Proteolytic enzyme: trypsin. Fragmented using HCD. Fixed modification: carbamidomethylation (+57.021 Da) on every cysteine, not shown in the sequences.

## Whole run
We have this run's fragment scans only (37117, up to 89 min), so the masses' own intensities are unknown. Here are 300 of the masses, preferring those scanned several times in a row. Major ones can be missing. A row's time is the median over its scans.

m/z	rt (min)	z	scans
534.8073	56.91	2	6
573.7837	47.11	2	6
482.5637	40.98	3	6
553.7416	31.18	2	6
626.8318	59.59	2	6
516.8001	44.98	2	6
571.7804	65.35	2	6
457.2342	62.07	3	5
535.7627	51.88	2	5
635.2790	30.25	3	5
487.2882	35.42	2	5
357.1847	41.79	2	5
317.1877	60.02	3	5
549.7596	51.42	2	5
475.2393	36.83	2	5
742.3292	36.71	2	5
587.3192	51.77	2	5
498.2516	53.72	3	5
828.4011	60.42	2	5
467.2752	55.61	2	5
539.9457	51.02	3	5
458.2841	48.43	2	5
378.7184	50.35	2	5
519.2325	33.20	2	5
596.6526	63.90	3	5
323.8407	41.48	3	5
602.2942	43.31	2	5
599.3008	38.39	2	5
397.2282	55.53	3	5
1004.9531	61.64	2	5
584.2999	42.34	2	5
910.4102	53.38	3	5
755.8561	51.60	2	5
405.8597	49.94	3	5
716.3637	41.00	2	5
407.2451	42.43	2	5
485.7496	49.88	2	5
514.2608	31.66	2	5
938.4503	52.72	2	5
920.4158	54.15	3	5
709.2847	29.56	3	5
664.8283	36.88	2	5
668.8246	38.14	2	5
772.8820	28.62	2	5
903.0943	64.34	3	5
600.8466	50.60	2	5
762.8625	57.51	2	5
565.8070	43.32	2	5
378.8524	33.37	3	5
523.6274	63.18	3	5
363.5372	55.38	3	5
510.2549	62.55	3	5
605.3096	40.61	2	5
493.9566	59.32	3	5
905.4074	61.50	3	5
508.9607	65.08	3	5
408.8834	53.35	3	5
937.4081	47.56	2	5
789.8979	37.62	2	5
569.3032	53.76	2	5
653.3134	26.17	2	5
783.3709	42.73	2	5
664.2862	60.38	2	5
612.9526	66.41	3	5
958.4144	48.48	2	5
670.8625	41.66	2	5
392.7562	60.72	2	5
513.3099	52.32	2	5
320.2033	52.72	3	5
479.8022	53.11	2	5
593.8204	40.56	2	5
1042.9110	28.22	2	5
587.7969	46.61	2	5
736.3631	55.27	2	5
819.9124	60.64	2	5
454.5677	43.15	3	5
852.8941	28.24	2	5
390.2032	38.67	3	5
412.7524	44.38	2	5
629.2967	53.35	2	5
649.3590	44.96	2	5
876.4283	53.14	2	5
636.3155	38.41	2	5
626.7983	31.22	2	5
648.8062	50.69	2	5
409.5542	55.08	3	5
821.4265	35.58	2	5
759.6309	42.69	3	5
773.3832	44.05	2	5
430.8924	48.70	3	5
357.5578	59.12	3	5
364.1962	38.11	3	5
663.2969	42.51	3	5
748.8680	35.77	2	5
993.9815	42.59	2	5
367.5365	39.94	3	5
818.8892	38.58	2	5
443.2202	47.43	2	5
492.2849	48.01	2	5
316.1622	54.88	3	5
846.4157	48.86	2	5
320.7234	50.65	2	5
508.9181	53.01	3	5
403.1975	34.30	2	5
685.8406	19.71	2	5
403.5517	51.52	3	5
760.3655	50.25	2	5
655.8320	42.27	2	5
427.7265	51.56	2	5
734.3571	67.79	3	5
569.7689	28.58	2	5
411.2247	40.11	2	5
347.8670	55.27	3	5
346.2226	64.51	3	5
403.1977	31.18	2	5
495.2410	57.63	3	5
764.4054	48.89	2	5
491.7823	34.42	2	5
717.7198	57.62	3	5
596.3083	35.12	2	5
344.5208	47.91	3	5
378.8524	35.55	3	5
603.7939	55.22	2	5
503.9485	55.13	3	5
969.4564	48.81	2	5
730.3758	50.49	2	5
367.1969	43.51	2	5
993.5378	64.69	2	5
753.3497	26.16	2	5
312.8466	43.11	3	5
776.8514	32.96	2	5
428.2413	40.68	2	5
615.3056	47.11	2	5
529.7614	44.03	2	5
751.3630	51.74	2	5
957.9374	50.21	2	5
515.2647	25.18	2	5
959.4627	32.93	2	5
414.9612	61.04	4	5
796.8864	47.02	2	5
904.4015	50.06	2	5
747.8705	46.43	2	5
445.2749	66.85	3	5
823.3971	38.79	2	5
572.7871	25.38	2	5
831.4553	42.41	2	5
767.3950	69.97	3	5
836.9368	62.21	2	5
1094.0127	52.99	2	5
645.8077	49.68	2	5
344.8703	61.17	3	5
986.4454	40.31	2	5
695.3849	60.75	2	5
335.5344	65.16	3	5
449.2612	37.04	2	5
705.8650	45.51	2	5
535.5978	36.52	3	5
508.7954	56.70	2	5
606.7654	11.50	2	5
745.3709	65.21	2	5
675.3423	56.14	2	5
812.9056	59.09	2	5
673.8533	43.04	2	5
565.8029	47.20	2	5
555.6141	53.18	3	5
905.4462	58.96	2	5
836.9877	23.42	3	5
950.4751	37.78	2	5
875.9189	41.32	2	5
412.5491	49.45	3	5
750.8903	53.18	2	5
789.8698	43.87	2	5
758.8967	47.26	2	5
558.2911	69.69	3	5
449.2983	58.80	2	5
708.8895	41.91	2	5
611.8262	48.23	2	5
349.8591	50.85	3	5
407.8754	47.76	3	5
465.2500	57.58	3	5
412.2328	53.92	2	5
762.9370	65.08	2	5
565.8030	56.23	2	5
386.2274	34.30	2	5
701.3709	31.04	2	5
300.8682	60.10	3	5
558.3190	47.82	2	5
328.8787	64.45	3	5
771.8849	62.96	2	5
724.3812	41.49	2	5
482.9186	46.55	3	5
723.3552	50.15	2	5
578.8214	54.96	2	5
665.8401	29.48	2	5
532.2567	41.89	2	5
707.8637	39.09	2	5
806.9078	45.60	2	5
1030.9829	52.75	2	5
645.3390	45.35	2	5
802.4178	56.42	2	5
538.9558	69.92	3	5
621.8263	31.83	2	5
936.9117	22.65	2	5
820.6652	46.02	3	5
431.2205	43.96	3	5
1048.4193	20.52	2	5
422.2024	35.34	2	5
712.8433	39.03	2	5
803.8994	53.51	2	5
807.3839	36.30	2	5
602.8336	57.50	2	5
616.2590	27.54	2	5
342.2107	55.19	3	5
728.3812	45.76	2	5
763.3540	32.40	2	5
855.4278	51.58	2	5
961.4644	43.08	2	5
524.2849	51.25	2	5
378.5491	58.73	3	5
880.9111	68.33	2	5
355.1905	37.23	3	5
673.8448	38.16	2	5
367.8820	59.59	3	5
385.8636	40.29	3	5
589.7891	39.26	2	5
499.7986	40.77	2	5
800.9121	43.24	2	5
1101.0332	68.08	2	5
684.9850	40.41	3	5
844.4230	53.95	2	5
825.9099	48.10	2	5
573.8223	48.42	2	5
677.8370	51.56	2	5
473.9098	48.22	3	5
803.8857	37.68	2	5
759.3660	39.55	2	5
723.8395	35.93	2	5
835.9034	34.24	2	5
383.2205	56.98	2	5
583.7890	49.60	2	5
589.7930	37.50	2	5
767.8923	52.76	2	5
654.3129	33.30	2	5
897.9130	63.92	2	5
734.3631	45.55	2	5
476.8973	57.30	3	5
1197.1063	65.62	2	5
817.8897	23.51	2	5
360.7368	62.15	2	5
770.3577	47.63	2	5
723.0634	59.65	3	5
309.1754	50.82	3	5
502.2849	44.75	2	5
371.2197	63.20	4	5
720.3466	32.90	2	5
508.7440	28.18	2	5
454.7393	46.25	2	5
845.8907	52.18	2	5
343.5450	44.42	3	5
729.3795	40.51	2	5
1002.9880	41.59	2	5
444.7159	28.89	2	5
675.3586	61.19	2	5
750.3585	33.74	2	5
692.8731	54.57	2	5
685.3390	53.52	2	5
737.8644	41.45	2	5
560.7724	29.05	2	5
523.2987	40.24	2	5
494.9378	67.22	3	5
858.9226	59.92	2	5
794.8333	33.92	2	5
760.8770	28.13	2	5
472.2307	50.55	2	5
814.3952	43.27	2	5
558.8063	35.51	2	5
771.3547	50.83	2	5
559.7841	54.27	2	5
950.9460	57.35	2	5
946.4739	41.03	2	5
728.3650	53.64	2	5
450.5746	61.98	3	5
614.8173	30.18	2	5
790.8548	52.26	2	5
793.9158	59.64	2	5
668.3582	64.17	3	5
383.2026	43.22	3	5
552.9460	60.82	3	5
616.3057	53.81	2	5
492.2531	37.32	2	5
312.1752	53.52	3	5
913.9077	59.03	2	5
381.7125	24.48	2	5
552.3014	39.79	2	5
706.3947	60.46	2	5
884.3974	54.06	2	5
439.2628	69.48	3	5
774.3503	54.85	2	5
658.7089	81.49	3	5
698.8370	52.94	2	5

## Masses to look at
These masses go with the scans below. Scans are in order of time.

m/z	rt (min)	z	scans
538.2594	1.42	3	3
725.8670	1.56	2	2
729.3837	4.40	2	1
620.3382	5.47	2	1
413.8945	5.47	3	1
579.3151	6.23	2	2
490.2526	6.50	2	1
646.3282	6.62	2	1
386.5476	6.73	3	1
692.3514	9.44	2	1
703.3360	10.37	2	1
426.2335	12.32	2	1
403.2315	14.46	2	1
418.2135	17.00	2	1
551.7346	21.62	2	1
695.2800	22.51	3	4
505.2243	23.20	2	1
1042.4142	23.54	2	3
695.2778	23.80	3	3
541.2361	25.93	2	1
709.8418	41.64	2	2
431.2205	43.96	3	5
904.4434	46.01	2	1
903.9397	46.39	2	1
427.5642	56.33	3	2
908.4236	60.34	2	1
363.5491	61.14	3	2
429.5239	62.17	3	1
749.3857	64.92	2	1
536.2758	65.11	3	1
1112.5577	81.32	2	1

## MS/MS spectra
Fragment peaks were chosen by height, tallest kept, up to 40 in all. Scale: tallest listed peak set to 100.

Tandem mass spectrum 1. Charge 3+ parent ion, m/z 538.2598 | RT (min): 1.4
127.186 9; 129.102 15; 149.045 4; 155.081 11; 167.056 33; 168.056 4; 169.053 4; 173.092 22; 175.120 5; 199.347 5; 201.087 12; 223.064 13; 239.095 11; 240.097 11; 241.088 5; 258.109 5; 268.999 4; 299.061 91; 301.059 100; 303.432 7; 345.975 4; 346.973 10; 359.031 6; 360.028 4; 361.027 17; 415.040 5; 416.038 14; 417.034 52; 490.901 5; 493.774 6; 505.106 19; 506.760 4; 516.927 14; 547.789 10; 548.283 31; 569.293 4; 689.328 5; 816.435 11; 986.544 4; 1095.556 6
Assigned peaks: none
ID: unknown

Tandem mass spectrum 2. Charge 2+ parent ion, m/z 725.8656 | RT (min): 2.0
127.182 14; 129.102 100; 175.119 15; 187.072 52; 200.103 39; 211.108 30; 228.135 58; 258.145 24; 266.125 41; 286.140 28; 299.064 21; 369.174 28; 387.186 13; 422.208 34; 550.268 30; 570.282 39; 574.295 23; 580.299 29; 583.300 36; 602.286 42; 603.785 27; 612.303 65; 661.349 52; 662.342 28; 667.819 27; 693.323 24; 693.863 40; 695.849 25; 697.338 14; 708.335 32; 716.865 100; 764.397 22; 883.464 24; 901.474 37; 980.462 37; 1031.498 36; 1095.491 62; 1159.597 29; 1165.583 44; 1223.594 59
Assigned peaks:
422.21 → y3 +M(+15.99)QK
550.27 → y4 +Q
764.40 → y6 +TI
980.46 → y8 +SE
1095.49 → y9 +D
1223.59 → y10 +K
612.30 → y10++
228.14 → b2 +VQ
901.47 → b8
129.10 → y1-H2O
258.15 → y2-NH3
1031.50 → y9-CH4SO
1159.60 → y10-CH4SO
580.30 → y10-CH4SO++
603.79 → y10-NH3++
667.82 → y11-NH3++
211.11 → b2-NH3
883.46 → b8-H2O
693.86 → precursor-CH4SO++
716.87 → precursor-H2O++
ID: VQKDSETIQM(+15.99)QK
Certainty: firm
Alternatives: n/a

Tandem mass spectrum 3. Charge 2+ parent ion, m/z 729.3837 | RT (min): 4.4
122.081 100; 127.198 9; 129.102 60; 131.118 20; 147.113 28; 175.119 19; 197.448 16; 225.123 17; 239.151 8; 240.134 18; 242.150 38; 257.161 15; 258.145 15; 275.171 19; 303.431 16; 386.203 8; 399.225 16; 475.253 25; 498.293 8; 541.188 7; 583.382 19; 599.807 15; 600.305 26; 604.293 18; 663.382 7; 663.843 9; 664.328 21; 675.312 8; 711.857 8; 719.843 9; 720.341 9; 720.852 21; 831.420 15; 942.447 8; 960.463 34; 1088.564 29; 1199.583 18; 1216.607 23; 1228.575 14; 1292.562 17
Assigned peaks:
147.11 → y1 +K
275.17 → y2 +Q
475.25 → y4 +AE
604.29 → y5 +E
831.42 → y7 +NL
960.46 → y8 +E
1088.56 → y9 +K
1216.61 → y10 +Q
242.15 → b2 +LQ
129.10 → y1-H2O
257.16 → y2-H2O
258.15 → y2-NH3
386.20 → y3-H2O
942.45 → y8-H2O
1199.58 → y10-NH3
599.81 → y10-H2O++
664.33 → y11-NH3++
225.12 → b2-NH3
ID: LQQKENLEAEQK
Certainty: firm
Alternatives: n/a

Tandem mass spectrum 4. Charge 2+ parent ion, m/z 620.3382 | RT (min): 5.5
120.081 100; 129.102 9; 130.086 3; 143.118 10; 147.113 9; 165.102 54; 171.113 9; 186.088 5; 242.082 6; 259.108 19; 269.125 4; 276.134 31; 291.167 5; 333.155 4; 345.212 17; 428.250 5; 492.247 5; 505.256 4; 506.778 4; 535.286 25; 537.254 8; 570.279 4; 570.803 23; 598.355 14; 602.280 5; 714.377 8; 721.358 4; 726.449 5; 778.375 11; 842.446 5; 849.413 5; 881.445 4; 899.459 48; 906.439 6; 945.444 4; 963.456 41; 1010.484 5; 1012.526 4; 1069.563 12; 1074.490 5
Assigned peaks:
147.11 → y1 +K
291.17 → y3 +GS
598.36 → y6 +PPI
726.45 → y7 +K
506.78 → y11++
1069.56 → y12 +G
535.29 → y12++
570.80 → y13++ +A
171.11 → b2 +VA
129.10 → y1-H2O
130.09 → y1-NH3
721.36 → b9-H2O
143.12 → a2
186.09 → int. AGG
ID: VAGGGGDKPPIGSK
Certainty: firm
Alternatives: n/a

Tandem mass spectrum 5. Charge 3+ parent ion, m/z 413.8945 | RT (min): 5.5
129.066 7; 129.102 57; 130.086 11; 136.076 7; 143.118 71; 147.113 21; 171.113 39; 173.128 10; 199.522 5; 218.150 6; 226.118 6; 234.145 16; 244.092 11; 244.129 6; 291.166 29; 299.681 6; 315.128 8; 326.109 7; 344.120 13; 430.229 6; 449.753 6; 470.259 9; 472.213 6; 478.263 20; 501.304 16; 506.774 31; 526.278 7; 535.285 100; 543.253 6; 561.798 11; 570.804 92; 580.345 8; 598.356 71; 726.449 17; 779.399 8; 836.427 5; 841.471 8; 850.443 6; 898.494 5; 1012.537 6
Same neutral mass as scan 4, at another charge and at about the same time. Shared peaks include scan 4's b2, y1, y3, y6, y7, y11++, y12++ and y13++.
Assigned peaks:
147.11 → y1 +K
234.15 → y2 +S
291.17 → y3 +G
501.30 → y5 +PI
598.36 → y6 +P
299.68 → y6++
726.45 → y7 +K
841.47 → y8 +D
898.49 → y9 +G
449.75 → y9++
478.26 → y10++ +G
1012.54 → y11 +G
506.77 → y11++
535.29 → y12++ +G
570.80 → y13++ +A
171.11 → b2 +VA
836.43 → b10
129.10 → y1-H2O
130.09 → y1-NH3
580.35 → y6-H2O
526.28 → y12-H2O++
561.80 → y13-H2O++
143.12 → a2
129.07 → int. AG
244.13 → int. DK
ID: VAGGGGDKPPIGSK
Certainty: firm
Alternatives: n/a

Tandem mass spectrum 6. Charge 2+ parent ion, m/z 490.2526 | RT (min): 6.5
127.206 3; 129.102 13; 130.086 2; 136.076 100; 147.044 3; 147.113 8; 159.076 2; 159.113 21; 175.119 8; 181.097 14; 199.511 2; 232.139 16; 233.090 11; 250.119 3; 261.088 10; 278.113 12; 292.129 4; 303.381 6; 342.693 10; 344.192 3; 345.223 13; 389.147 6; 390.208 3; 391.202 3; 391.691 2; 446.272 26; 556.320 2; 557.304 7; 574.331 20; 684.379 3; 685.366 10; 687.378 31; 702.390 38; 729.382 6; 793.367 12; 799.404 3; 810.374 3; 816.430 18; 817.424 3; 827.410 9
Assigned peaks:
175.12 → y1 +R
232.14 → y2 +G
345.22 → y3 +L
446.27 → y4 +T
574.33 → y5 +Q
702.39 → y6 +Q
816.43 → y7 +N
278.11 → b2 +YN
556.32 → y5-H2O
557.30 → y5-NH3
684.38 → y6-H2O
685.37 → y6-NH3
342.69 → y6-H2O++
799.40 → y7-NH3
261.09 → b2-NH3
389.15 → b3-NH3
250.12 → a2
136.08 → Imm-Y
ID: YNQQTLGR
Certainty: firm
Alternatives: n/a

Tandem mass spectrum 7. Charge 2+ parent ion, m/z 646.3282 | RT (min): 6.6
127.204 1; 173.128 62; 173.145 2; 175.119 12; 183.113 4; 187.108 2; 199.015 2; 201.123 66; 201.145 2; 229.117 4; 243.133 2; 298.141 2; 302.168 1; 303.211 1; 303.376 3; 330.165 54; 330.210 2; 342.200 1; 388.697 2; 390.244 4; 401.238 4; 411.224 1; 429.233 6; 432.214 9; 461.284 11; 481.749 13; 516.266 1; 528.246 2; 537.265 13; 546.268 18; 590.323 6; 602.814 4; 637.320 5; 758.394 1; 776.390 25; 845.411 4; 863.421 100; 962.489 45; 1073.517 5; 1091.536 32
Assigned peaks:
175.12 → y1 +R
303.21 → y2 +K
390.24 → y3 +S
461.28 → y4 +A
590.32 → y5 +E
776.39 → y7 +EG
388.70 → y7++
863.42 → y8 +S
432.21 → y8++
962.49 → y9 +V
481.75 → y9++
1091.54 → y10 +E
546.27 → y10++
602.81 → y11++ +L
201.12 → b2 +SL
330.17 → b3 +E
429.23 → b4 +V
516.27 → b5 +S
845.41 → y8-H2O
1073.52 → y10-H2O
537.27 → y10-H2O++
183.11 → b2-H2O
411.22 → b4-H2O
173.13 → a2
302.17 → a3
401.24 → a4
637.32 → precursor-H2O++
187.11 → int. VS
229.12 → int. EV
243.13 → int. LE
342.20 → int. LEV
ID: SLEVSEGEASKR
Certainty: firm
Alternatives: n/a

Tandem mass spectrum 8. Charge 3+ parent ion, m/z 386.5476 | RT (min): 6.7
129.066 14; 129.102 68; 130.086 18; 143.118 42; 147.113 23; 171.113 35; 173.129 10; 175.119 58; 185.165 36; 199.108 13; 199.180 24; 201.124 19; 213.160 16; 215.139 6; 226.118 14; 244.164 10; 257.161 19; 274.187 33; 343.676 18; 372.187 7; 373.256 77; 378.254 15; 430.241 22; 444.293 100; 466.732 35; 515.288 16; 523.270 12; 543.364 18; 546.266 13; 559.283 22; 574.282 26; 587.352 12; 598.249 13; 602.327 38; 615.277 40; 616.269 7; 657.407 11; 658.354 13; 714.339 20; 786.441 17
Assigned peaks:
175.12 → y1 +R
274.19 → y2 +V
373.26 → y3 +V
444.29 → y4 +A
543.36 → y5 +V
657.41 → y6 +N
786.44 → y7 +E
515.29 → y9++ +DK
129.07 → b2 +GA
372.19 → b4 +DK
615.28 → b6 +EN
714.34 → b7 +V
257.16 → y2-NH3
598.25 → b6-NH3
143.12 → int. VA-CO
171.11 → int. VA
ID: GADKENVAVVR
Certainty: firm
Alternatives: n/a

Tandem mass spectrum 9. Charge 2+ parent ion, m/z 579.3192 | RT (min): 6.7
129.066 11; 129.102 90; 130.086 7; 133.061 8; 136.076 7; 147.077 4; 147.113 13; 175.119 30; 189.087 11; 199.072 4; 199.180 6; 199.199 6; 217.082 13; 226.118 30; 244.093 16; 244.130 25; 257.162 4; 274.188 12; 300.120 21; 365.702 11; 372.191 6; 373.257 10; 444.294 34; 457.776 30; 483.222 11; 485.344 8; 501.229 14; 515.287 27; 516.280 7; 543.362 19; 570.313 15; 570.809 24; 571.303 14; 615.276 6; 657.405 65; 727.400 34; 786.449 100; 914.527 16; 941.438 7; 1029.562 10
Same neutral mass as scan 8, at another charge and at about the same time. Shared peaks include scan 8's y1, y2, y3, y4, y5, y6, y7 and y9++.
Assigned peaks:
175.12 → y1 +R
274.19 → y2 +V
373.26 → y3 +V
444.29 → y4 +A
543.36 → y5 +V
657.41 → y6 +N
786.45 → y7 +E
457.78 → y8++ +K
1029.56 → y9 +D
515.29 → y9++
129.07 → b2 +GA
244.09 → b3 +D
372.19 → b4 +K
501.23 → b5 +E
615.28 → b6 +N
257.16 → y2-NH3
483.22 → b5-H2O
570.31 → precursor-H2O++
570.81 → precursor-NH3++
244.13 → int. DK
ID: GADKENVAVVR
Certainty: firm
Alternatives: n/a

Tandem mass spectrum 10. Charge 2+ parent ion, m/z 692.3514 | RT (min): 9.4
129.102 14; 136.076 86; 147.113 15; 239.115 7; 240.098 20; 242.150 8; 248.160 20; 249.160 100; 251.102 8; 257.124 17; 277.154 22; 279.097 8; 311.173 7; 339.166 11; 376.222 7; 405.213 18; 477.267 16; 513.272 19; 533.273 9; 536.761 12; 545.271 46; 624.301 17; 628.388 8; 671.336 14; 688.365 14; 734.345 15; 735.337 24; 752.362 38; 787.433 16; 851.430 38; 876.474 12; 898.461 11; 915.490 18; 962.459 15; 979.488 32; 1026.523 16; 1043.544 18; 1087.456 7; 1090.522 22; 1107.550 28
Assigned peaks:
147.11 → y1 +K
248.16 → y2 +T
376.22 → y3 +Q
477.27 → y4 +T
624.30 → y5 +M(+15.99)
752.36 → y6 +Q
851.43 → y7 +V
979.49 → y8 +Q
1107.55 → y9 +Q
277.15 → b2 +YI
405.21 → b3 +Q
533.27 → b4 +Q
129.10 → y1-H2O
688.37 → y6-CH4SO
734.35 → y6-H2O
735.34 → y6-NH3
787.43 → y7-CH4SO
915.49 → y8-CH4SO
962.46 → y8-NH3
1043.54 → y9-CH4SO
1090.52 → y9-NH3
545.27 → y9-H2O++
249.16 → a2
242.15 → int. IQ
257.12 → int. QQ
136.08 → Imm-Y
ID: YIQQVQM(+15.99)TQTK
Certainty: firm
Alternatives: n/a

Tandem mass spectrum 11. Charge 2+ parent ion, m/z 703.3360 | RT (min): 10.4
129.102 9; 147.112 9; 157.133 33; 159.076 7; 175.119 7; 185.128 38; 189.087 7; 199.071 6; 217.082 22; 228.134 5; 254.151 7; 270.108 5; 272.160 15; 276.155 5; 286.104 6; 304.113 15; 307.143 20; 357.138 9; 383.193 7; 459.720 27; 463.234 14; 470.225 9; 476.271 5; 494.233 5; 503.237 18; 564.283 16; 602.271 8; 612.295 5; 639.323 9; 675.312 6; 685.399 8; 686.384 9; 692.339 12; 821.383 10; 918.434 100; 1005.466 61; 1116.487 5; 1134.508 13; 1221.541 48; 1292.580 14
Assigned peaks:
147.11 → y1 +K
307.14 → y2 +C
463.23 → y4 +GV
564.28 → y5 +T
692.34 → y6 +Q
821.38 → y7 +E
918.43 → y8 +P
459.72 → y8++
1005.47 → y9 +S
503.24 → y9++
1134.51 → y10 +E
1221.54 → y11 +S
1292.58 → y12 +A
185.13 → b2 +IA
272.16 → b3 +S
129.10 → y1-H2O
675.31 → y6-NH3
494.23 → y9-H2O++
602.27 → y11-H2O++
254.15 → b3-H2O
383.19 → b4-H2O
470.23 → b5-H2O
157.13 → a2
159.08 → int. AS
189.09 → int. SE-CO
199.07 → int. SE-H2O
217.08 → int. SE
286.10 → int. SES-H2O
304.11 → int. SES
612.30 → int. PEQTGV
ID: IASESPEQTGVCK
Certainty: firm
Alternatives: n/a

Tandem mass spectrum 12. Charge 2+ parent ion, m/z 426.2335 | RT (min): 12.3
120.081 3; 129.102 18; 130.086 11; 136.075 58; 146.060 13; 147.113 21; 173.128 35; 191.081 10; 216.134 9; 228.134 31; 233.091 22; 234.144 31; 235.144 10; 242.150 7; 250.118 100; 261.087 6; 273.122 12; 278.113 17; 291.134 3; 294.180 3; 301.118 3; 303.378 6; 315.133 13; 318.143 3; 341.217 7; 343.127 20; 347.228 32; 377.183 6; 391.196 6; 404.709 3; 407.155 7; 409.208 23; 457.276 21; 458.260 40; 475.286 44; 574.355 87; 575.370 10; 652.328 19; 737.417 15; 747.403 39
Assigned peaks:
147.11 → y1 +K
234.14 → y2 +S
347.23 → y3 +L
475.29 → y4 +Q
574.36 → y5 +V
737.42 → y6 +Y
278.11 → b2 +NY
377.18 → b3 +V
129.10 → y1-H2O
130.09 → y1-NH3
216.13 → y2-H2O
457.28 → y4-H2O
458.26 → y4-NH3
261.09 → b2-NH3
250.12 → a2
228.13 → int. VQ
242.15 → int. QL
341.22 → int. VQL
391.20 → int. YVQ
136.08 → Imm-Y
ID: NYVQLSK
Certainty: firm
Alternatives: n/a

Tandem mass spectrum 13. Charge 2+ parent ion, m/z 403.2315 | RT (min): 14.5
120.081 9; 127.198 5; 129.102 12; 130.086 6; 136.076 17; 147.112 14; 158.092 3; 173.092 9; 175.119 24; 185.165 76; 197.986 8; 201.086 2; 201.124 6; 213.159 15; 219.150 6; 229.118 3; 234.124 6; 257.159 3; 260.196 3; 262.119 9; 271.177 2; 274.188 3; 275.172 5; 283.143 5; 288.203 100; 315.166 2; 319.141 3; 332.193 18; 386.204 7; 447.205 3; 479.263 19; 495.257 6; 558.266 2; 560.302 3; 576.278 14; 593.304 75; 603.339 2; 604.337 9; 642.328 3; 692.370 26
Assigned peaks:
147.11 → y1 +K
275.17 → y2 +Q
332.19 → y3 +G
479.26 → y4 +F
593.30 → y5 +N
692.37 → y6 +V
213.16 → b2 +LV
129.10 → y1-H2O
130.09 → y1-NH3
257.16 → y2-H2O
315.17 → y3-NH3
576.28 → y5-NH3
642.33 → b6-NH3
185.17 → a2
234.12 → int. NF-CO
262.12 → int. NF
319.14 → int. NFG
120.08 → Imm-F
ID: LVNFGQK
Certainty: tentative
Alternatives: IVNFGQK [tentative]
Leucine and isoleucine cannot be told apart here.

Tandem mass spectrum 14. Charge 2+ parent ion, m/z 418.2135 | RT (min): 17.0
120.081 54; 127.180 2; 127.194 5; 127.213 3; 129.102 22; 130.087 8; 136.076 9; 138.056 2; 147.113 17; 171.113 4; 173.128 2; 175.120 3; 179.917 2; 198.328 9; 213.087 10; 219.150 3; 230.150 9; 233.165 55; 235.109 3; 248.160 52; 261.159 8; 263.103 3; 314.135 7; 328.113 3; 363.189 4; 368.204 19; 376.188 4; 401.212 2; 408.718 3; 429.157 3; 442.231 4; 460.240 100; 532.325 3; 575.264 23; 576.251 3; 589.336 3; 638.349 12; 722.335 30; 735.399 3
Assigned peaks:
147.11 → y1 +K
248.16 → y2 +T
363.19 → y3 +D
460.24 → y4 +P
575.26 → y5 +D
722.34 → y6 +F
261.16 → b2 +LF
376.19 → b3 +D
129.10 → y1-H2O
130.09 → y1-NH3
230.15 → y2-H2O
442.23 → y4-H2O
233.17 → a2
213.09 → int. DP
235.11 → int. FD-CO
263.10 → int. FD
314.14 → int. PDT
328.11 → int. DPD
120.08 → Imm-F
ID: LFDPDTK
Certainty: good
Alternatives: n/a

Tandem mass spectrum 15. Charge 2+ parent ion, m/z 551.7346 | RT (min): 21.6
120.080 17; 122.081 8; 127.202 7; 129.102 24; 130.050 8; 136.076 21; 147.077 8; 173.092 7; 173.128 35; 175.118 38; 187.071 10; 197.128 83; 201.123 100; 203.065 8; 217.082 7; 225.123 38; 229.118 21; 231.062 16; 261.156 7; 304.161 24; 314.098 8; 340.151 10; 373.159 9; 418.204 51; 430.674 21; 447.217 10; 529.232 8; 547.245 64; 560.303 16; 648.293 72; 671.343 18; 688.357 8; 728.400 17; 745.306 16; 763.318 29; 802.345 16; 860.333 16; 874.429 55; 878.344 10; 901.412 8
Assigned peaks:
175.12 → y1 +R
304.16 → y2 +E
418.20 → y3 +N
547.25 → y4 +E
648.29 → y5 +T
763.32 → y6 +D
878.34 → y7 +D
225.12 → b2 +(-17.03)-QL
340.15 → b3 +D
529.23 → y4-H2O
745.31 → y6-H2O
373.16 → y6-H2O++
860.33 → y7-H2O
430.67 → y7-H2O++
197.13 → a2
201.12 → int. LD-CO
203.07 → int. DD-CO
217.08 → int. DT
229.12 → int. LD
231.06 → int. DD
ID: (-17.03)-QLDDTENER
Certainty: firm
Alternatives: n/a

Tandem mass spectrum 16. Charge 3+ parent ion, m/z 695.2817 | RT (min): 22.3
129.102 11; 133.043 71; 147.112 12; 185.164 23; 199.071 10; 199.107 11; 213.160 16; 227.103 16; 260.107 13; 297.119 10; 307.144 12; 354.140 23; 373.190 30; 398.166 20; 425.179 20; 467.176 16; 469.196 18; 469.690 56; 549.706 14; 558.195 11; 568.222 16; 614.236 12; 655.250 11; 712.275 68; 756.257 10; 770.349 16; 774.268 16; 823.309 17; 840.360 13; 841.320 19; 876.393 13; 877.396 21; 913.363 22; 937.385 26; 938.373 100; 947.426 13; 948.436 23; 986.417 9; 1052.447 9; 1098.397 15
Assigned peaks:
147.11 → y1 +K
307.14 → y2 +C
467.18 → y3 +C
568.22 → y4 +T
655.25 → y5 +S
712.28 → y6 +G
841.32 → y7 +E
938.37 → y8 +P
469.69 → y8++
1098.40 → y9 +C
549.71 → y9++
213.16 → b2 +IV
373.19 → b3 +C
770.35 → b7
986.42 → b9 +SE
129.10 → y1-H2O
823.31 → y7-H2O
840.36 → b8-NH3
185.16 → a2
199.11 → int. PE-CO
227.10 → int. PE
260.11 → int. VC
398.17 → int. PDGQ
133.04 → Imm-C(cam)
ID: IVCPDGQSECPEGSTCCK
Certainty: firm
Alternatives: n/a

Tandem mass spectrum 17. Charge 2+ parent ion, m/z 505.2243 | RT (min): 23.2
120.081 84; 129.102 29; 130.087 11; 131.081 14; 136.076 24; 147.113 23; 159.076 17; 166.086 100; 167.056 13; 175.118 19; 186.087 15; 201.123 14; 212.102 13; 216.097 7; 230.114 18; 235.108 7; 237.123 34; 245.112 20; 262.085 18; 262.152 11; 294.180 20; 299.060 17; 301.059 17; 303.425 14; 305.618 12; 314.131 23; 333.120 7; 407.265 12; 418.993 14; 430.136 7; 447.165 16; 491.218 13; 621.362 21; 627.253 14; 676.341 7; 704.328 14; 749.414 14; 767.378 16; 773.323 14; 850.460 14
Assigned peaks:
166.09 → y1 +F
237.12 → y2 +A
186.09 → b2 +GQ
333.12 → b3 +M(+15.99)
447.17 → b4 +N
773.32 → b7 +PTQ
430.14 → b4-NH3
627.25 → b6-H2O
120.08 → Imm-F
ID: GQM(+15.99)NPTQAF
Certainty: firm
Alternatives: n/a

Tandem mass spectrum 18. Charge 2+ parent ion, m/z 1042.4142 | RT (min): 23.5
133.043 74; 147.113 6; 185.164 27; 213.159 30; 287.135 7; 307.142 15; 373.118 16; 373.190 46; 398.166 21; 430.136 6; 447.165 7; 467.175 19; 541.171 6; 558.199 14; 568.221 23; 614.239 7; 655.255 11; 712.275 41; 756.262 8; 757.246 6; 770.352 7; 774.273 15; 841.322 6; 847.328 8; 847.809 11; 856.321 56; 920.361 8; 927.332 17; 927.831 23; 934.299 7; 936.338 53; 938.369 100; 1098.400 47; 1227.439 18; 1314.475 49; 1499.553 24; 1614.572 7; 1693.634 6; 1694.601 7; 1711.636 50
Same neutral mass as scan 16, at another charge. Recurring here: that scan's y2, y3, y4, y5, y6, y7, y8 and y9.
Assigned peaks:
147.11 → y1 +K
307.14 → y2 +C
467.18 → y3 +C
568.22 → y4 +T
655.26 → y5 +S
712.28 → y6 +G
841.32 → y7 +E
938.37 → y8 +P
1098.40 → y9 +C
1227.44 → y10 +E
1314.48 → y11 +S
1499.55 → y13 +GQ
1614.57 → y14 +D
1711.64 → y15 +P
856.32 → y15++
936.34 → y16++ +C
213.16 → b2 +IV
373.19 → b3 +C
770.35 → b7
920.36 → y8-H2O
1693.63 → y15-H2O
1694.60 → y15-NH3
847.81 → y15-NH3++
927.33 → y16-H2O++
927.83 → y16-NH3++
185.16 → a2
373.12 → int. CPD
398.17 → int. PDGQ
430.14 → int. CPDG
614.24 → int. PDGQSE
133.04 → Imm-C(cam)
ID: IVCPDGQSECPEGSTCCK
Certainty: firm
Alternatives: n/a

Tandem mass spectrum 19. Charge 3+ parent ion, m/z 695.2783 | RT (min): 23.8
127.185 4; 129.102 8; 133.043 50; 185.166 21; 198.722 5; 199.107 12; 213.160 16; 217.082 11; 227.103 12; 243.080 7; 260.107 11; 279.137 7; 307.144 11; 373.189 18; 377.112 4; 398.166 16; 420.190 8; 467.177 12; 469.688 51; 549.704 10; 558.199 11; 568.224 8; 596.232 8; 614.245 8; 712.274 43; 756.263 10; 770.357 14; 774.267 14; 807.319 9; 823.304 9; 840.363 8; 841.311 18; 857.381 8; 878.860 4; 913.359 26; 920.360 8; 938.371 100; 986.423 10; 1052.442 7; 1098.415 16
Same neutral mass as scan 18, in a different charge state and at about the same time. Recurring here: scan 18's b7, y2, y3, y4, y6, y7, y8 and y9.
Assigned peaks:
307.14 → y2 +CK
467.18 → y3 +C
568.22 → y4 +T
712.27 → y6 +GS
841.31 → y7 +E
938.37 → y8 +P
469.69 → y8++
1098.42 → y9 +C
549.70 → y9++
213.16 → b2 +IV
373.19 → b3 +C
770.36 → b7
857.38 → b8 +S
986.42 → b9 +E
129.10 → y1-H2O
823.30 → y7-H2O
920.36 → y8-H2O
840.36 → b8-NH3
185.17 → a2
199.11 → int. PE-CO
217.08 → int. SE
227.10 → int. PE
260.11 → int. VC
377.11 → int. SEC
398.17 → int. PDGQ
614.25 → int. PDGQSE
133.04 → Imm-C(cam)
ID: IVCPDGQSECPEGSTCCK
Certainty: firm
Alternatives: n/a

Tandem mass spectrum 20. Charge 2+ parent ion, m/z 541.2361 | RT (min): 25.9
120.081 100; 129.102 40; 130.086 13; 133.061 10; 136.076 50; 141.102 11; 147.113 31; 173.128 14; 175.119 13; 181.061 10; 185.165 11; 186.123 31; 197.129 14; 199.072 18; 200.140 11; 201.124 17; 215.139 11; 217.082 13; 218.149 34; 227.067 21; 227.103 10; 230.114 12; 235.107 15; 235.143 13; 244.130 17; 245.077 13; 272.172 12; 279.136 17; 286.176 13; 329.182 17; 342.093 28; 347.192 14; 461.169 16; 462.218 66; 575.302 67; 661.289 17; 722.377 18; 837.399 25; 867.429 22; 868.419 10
Assigned peaks:
147.11 → y1 +K
218.15 → y2 +A
347.19 → y3 +E
462.22 → y4 +D
575.30 → y5 +I
722.38 → y6 +F
837.40 → y7 +D
245.08 → b2 +ED
129.10 → y1-H2O
130.09 → y1-NH3
200.14 → y2-H2O
201.12 → y2-NH3
329.18 → y3-H2O
227.07 → b2-H2O
342.09 → b3-H2O
217.08 → a2
120.08 → Imm-F
ID: EDDFIDEAK
Certainty: firm
Alternatives: n/a

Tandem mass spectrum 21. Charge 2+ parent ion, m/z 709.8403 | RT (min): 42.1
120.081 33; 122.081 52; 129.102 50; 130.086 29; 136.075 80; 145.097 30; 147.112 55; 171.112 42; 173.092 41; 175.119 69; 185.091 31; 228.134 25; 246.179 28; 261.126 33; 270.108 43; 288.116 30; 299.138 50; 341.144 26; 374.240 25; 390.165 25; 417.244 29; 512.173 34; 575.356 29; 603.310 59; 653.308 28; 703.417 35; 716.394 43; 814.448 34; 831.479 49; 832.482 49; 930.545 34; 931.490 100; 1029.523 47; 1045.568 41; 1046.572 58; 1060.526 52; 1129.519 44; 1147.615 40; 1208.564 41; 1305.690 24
Assigned peaks:
175.12 → y1 +R
417.24 → y3 +LE
603.31 → y5 +AD
716.39 → y6 +I
931.49 → y8 +SQ
1060.53 → y9 +E
288.12 → b3 +ADT
270.11 → b3-H2O
341.14 → b4-H2O
ID: ADTAESQIADLER
Certainty: firm
Alternatives: n/a

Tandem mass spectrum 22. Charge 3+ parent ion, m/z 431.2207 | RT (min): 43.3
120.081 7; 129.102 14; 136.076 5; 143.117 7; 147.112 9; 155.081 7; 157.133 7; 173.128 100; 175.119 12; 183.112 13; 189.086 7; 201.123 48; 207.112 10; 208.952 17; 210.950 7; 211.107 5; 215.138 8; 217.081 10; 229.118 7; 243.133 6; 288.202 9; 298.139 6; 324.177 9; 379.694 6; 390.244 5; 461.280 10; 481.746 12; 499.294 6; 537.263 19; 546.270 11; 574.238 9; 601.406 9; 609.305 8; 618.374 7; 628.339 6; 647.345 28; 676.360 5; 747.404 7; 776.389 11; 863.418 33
The same neutral mass as scan 7, in a different charge state, but 37 min later. The peaks in common include scan 7's b2, y1, y3, y4, y7, y8, y9++ and y10++.
Assigned peaks:
175.12 → y1 +R
390.24 → y3 +SK
461.28 → y4 +A
647.35 → y6 +GE
324.18 → y6++
776.39 → y7 +E
863.42 → y8 +S
481.75 → y9++ +V
546.27 → y10++ +E
201.12 → b2 +SL
379.69 → y7-H2O++
537.26 → y10-H2O++
183.11 → b2-H2O
173.13 → a2
189.09 → int. SE-CO
211.11 → int. EV-H2O
215.14 → int. LE-CO
217.08 → int. SE
229.12 → int. EV
243.13 → int. LE
ID: SLEVSEGEASKR
Certainty: firm
Alternatives: n/a

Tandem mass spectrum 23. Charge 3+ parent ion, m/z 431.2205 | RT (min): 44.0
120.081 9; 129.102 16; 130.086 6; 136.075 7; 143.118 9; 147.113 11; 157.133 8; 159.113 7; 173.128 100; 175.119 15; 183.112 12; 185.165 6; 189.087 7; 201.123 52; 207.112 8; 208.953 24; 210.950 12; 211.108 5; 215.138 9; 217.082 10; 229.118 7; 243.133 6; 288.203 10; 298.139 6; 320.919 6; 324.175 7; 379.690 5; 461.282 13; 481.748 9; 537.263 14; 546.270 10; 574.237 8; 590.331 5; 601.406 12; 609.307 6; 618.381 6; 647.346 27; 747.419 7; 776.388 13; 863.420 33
Same precursor as scan 22. The peaks in common include that scan's y1, y4, y6, y6++, y7, y8, y9++ and y10++.
Assigned peaks:
175.12 → y1 +R
461.28 → y4 +ASK
590.33 → y5 +E
647.35 → y6 +G
324.18 → y6++
776.39 → y7 +E
863.42 → y8 +S
481.75 → y9++ +V
546.27 → y10++ +E
201.12 → b2 +SL
379.69 → y7-H2O++
537.26 → y10-H2O++
183.11 → b2-H2O
173.13 → a2
189.09 → int. SE-CO
211.11 → int. EV-H2O
215.14 → int. LE-CO
217.08 → int. SE
229.12 → int. EV
243.13 → int. LE
ID: SLEVSEGEASKR
Certainty: firm
Alternatives: n/a

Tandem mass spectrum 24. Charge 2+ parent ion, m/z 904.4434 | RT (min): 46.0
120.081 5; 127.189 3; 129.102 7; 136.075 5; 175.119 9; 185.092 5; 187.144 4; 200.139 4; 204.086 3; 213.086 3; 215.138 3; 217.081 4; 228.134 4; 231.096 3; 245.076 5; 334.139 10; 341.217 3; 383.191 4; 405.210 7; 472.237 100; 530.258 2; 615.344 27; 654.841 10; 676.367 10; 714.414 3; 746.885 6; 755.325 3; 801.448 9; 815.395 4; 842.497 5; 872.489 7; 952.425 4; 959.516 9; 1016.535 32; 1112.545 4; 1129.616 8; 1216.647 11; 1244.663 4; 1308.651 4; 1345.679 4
Assigned peaks:
175.12 → y1 +R
405.21 → y3 +TE
615.34 → y5 +PL
714.41 → y6 +V
801.45 → y7 +S
872.49 → y8 +A
959.52 → y9 +S
1016.54 → y10 +G
1129.62 → y11 +L
1216.65 → y12 +S
1345.68 → y13 +E
ID: GSESTESLGSASVPLTER picked at isotope +1
Certainty: firm
Alternatives: n/a

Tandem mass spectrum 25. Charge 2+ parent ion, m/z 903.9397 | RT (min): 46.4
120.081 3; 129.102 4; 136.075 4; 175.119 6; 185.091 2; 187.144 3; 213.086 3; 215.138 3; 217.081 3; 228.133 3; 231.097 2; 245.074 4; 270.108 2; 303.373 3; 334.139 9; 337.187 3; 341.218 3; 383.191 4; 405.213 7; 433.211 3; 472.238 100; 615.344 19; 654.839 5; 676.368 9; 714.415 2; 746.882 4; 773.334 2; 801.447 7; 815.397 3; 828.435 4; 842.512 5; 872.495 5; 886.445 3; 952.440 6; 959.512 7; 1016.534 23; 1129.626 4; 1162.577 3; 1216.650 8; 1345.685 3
Assigned peaks:
175.12 → y1 +R
405.21 → y3 +TE
615.34 → y5 +PL
714.42 → y6 +V
801.45 → y7 +S
959.51 → y9 +SA
1016.53 → y10 +G
1129.63 → y11 +L
1216.65 → y12 +S
1345.69 → y13 +E
773.33 → b8-H2O
ID: GSESTESLGSASVPLTER
Certainty: firm
Alternatives: n/a

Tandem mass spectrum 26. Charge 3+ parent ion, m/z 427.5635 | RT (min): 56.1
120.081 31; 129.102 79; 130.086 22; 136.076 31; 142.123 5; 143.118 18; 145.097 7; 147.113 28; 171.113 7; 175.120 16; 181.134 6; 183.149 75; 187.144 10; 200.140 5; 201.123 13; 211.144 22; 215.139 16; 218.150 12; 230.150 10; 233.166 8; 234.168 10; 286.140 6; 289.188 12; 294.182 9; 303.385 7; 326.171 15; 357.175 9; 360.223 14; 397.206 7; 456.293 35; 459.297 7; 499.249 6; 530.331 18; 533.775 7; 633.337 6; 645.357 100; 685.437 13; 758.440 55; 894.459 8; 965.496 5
Assigned peaks:
147.11 → y1 +K
294.18 → y2 +F
894.46 → y7
965.50 → y8 +A
533.78 → y9++ +T
215.14 → b2 +LT
129.10 → y1-H2O
130.09 → y1-NH3
187.14 → a2
120.08 → Imm-F
ID: LTTADEVKEFK
Certainty: firm
Alternatives: n/a

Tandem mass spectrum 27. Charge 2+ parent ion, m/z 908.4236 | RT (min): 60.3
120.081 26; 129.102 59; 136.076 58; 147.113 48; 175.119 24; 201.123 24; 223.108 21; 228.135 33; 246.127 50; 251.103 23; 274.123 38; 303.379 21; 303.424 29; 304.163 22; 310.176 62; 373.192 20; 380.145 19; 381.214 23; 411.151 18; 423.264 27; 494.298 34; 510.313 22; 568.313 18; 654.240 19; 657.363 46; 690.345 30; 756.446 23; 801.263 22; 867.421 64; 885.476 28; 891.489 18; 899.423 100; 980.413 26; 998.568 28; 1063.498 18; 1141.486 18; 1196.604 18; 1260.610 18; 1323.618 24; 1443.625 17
Assigned peaks:
147.11 → y1 +K
310.18 → y2 +Y
423.26 → y3 +L
494.30 → y4 +A
657.36 → y5 +Y
885.48 → y7 +EV
998.57 → y8 +L
1260.61 → y10 +DM(+15.99)
129.10 → y1-H2O
411.15 → b4-NH3
654.24 → b6-NH3
801.26 → b7-NH3
1141.49 → b10-H2O
899.42 → precursor-H2O++
136.08 → Imm-Y
ID: QPSDQDM(+15.99)LEVYALYK
Certainty: good
Alternatives: n/a

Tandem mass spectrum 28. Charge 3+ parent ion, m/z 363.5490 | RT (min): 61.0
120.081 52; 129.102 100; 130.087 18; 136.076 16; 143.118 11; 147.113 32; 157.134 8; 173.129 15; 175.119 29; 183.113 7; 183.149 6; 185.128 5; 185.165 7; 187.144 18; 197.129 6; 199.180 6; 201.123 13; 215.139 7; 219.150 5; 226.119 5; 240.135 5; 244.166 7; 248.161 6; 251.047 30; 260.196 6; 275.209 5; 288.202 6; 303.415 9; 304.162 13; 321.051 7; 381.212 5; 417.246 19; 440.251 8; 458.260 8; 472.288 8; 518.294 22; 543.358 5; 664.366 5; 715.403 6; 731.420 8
Assigned peaks:
175.12 → y1 +R
304.16 → y2 +E
417.25 → y3 +L
518.29 → y4 +T
458.26 → b4
715.40 → y6-NH3
440.25 → b4-H2O
ID: KVETLTLER
Certainty: firm
Alternatives: n/a

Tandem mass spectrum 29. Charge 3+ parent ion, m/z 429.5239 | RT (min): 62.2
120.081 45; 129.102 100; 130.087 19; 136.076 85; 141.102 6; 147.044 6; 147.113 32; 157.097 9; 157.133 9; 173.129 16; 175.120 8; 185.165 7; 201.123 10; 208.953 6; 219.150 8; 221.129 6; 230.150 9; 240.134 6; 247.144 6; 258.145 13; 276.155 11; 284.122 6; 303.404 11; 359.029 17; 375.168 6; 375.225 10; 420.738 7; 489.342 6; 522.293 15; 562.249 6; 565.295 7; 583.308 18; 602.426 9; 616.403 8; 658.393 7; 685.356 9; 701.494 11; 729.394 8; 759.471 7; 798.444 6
Assigned peaks:
147.11 → y1 +K
562.25 → y9++
375.17 → y9+++
129.10 → y1-H2O
130.09 → y1-NH3
284.12 → int. PAD
120.08 → Imm-F
136.08 → Imm-Y
ID: YPADMHDYFK
Certainty: tentative
Alternatives: n/a

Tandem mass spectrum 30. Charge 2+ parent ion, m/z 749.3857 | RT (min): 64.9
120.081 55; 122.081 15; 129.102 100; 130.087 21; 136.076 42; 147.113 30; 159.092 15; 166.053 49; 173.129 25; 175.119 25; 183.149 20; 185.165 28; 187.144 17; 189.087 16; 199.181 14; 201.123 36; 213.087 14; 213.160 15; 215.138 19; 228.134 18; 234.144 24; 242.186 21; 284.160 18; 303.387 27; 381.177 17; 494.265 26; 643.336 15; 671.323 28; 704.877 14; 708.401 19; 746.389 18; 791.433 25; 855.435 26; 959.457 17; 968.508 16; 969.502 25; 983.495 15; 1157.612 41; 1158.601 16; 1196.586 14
Assigned peaks:
147.11 → y1 +K
234.14 → y2 +S
381.18 → y3 +M(+15.99)
494.27 → y4 +L
708.40 → y6 +TI
855.44 → y7 +M(+15.99)
968.51 → y8 +L
1196.59 → y10 +NN
189.09 → b2 +TS
643.34 → b6
129.10 → y1-H2O
130.09 → y1-NH3
791.43 → y7-CH4SO
284.16 → b3-H2O
ID: TSLNNLM(+15.99)TILM(+15.99)SK
Certainty: firm
Alternatives: n/a

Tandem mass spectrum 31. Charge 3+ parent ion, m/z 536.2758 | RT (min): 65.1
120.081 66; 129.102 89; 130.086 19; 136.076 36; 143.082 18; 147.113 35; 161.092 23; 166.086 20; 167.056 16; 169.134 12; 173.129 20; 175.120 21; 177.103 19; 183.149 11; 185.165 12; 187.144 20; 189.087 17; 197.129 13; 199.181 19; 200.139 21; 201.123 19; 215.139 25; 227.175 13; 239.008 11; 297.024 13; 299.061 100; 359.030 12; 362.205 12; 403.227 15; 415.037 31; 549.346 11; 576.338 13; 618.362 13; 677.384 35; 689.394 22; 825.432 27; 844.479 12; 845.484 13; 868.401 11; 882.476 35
Assigned peaks:
175.12 → y1 +R
618.36 → y5
689.39 → y6 +A
ID: KM(+15.99)EAAEEIADKLSR
Certainty: tentative
Alternatives: n/a

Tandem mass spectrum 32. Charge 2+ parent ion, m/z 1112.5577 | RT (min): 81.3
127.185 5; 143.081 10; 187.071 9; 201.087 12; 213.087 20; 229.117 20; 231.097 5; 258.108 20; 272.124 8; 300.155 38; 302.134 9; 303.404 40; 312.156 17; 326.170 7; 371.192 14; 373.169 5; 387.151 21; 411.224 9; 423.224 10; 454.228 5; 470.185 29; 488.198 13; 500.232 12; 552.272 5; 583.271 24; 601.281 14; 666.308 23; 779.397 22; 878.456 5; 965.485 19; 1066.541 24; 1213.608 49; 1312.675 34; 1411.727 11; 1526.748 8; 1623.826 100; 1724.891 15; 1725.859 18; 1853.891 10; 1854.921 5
Assigned peaks:
423.22 → y3 +FEK
552.27 → y4 +E
666.31 → y5 +N
779.40 → y6 +L
878.46 → y7 +V
965.49 → y8 +S
1066.54 → y9 +T
1213.61 → y10 +F
1312.68 → y11 +V
1411.73 → y12 +V
1526.75 → y13 +D
1623.83 → y14 +P
1724.89 → y15 +T
1853.89 → y16 +E
229.12 → b2 +ID
300.16 → b3 +A
371.19 → b4 +A
500.23 → b5 +E
601.28 → b6 +T
583.27 → b6-H2O
143.08 → int. AA
187.07 → int. DA
201.09 → int. AE
213.09 → int. PD
231.10 → int. ET
258.11 → int. DAA
272.12 → int. AAE
302.13 → int. AET
312.16 → int. PDV
373.17 → int. AAET
387.15 → int. DAAE
411.22 → int. PDVV
ID: IDAAETPDVVFTSVLNEFEK
Certainty: fair
Alternatives: n/a

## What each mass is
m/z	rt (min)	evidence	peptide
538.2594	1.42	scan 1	unknown
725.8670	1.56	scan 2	VQKDSETIQM(+15.99)QK
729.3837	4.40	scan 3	LQQKENLEAEQK
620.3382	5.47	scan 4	VAGGGGDKPPIGSK
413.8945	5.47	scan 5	VAGGGGDKPPIGSK
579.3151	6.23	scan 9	GADKENVAVVR
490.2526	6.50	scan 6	YNQQTLGR
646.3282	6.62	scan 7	SLEVSEGEASKR
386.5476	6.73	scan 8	GADKENVAVVR
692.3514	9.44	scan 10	YIQQVQM(+15.99)TQTK
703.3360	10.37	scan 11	IASESPEQTGVCK
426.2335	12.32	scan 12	NYVQLSK
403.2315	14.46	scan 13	LVNFGQK (I or L uncertain)
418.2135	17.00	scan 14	LFDPDTK
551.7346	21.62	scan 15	(-17.03)-QLDDTENER
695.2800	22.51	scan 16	IVCPDGQSECPEGSTCCK
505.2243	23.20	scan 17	GQM(+15.99)NPTQAF
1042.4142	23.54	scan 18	IVCPDGQSECPEGSTCCK
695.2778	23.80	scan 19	IVCPDGQSECPEGSTCCK
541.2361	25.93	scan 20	EDDFIDEAK
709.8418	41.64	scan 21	ADTAESQIADLER
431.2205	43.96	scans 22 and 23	SLEVSEGEASKR
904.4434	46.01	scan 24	GSESTESLGSASVPLTER picked at isotope +1
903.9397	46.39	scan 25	GSESTESLGSASVPLTER
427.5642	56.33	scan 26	LTTADEVKEFK
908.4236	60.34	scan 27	QPSDQDM(+15.99)LEVYALYK
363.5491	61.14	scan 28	KVETLTLER
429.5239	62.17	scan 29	YPADMHDYFK (uncertain)
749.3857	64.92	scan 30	TSLNNLM(+15.99)TILM(+15.99)SK
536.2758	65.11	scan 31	KM(+15.99)EAAEEIADKLSR (uncertain)
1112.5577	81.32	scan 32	IDAAETPDVVFTSVLNEFEK (uncertain)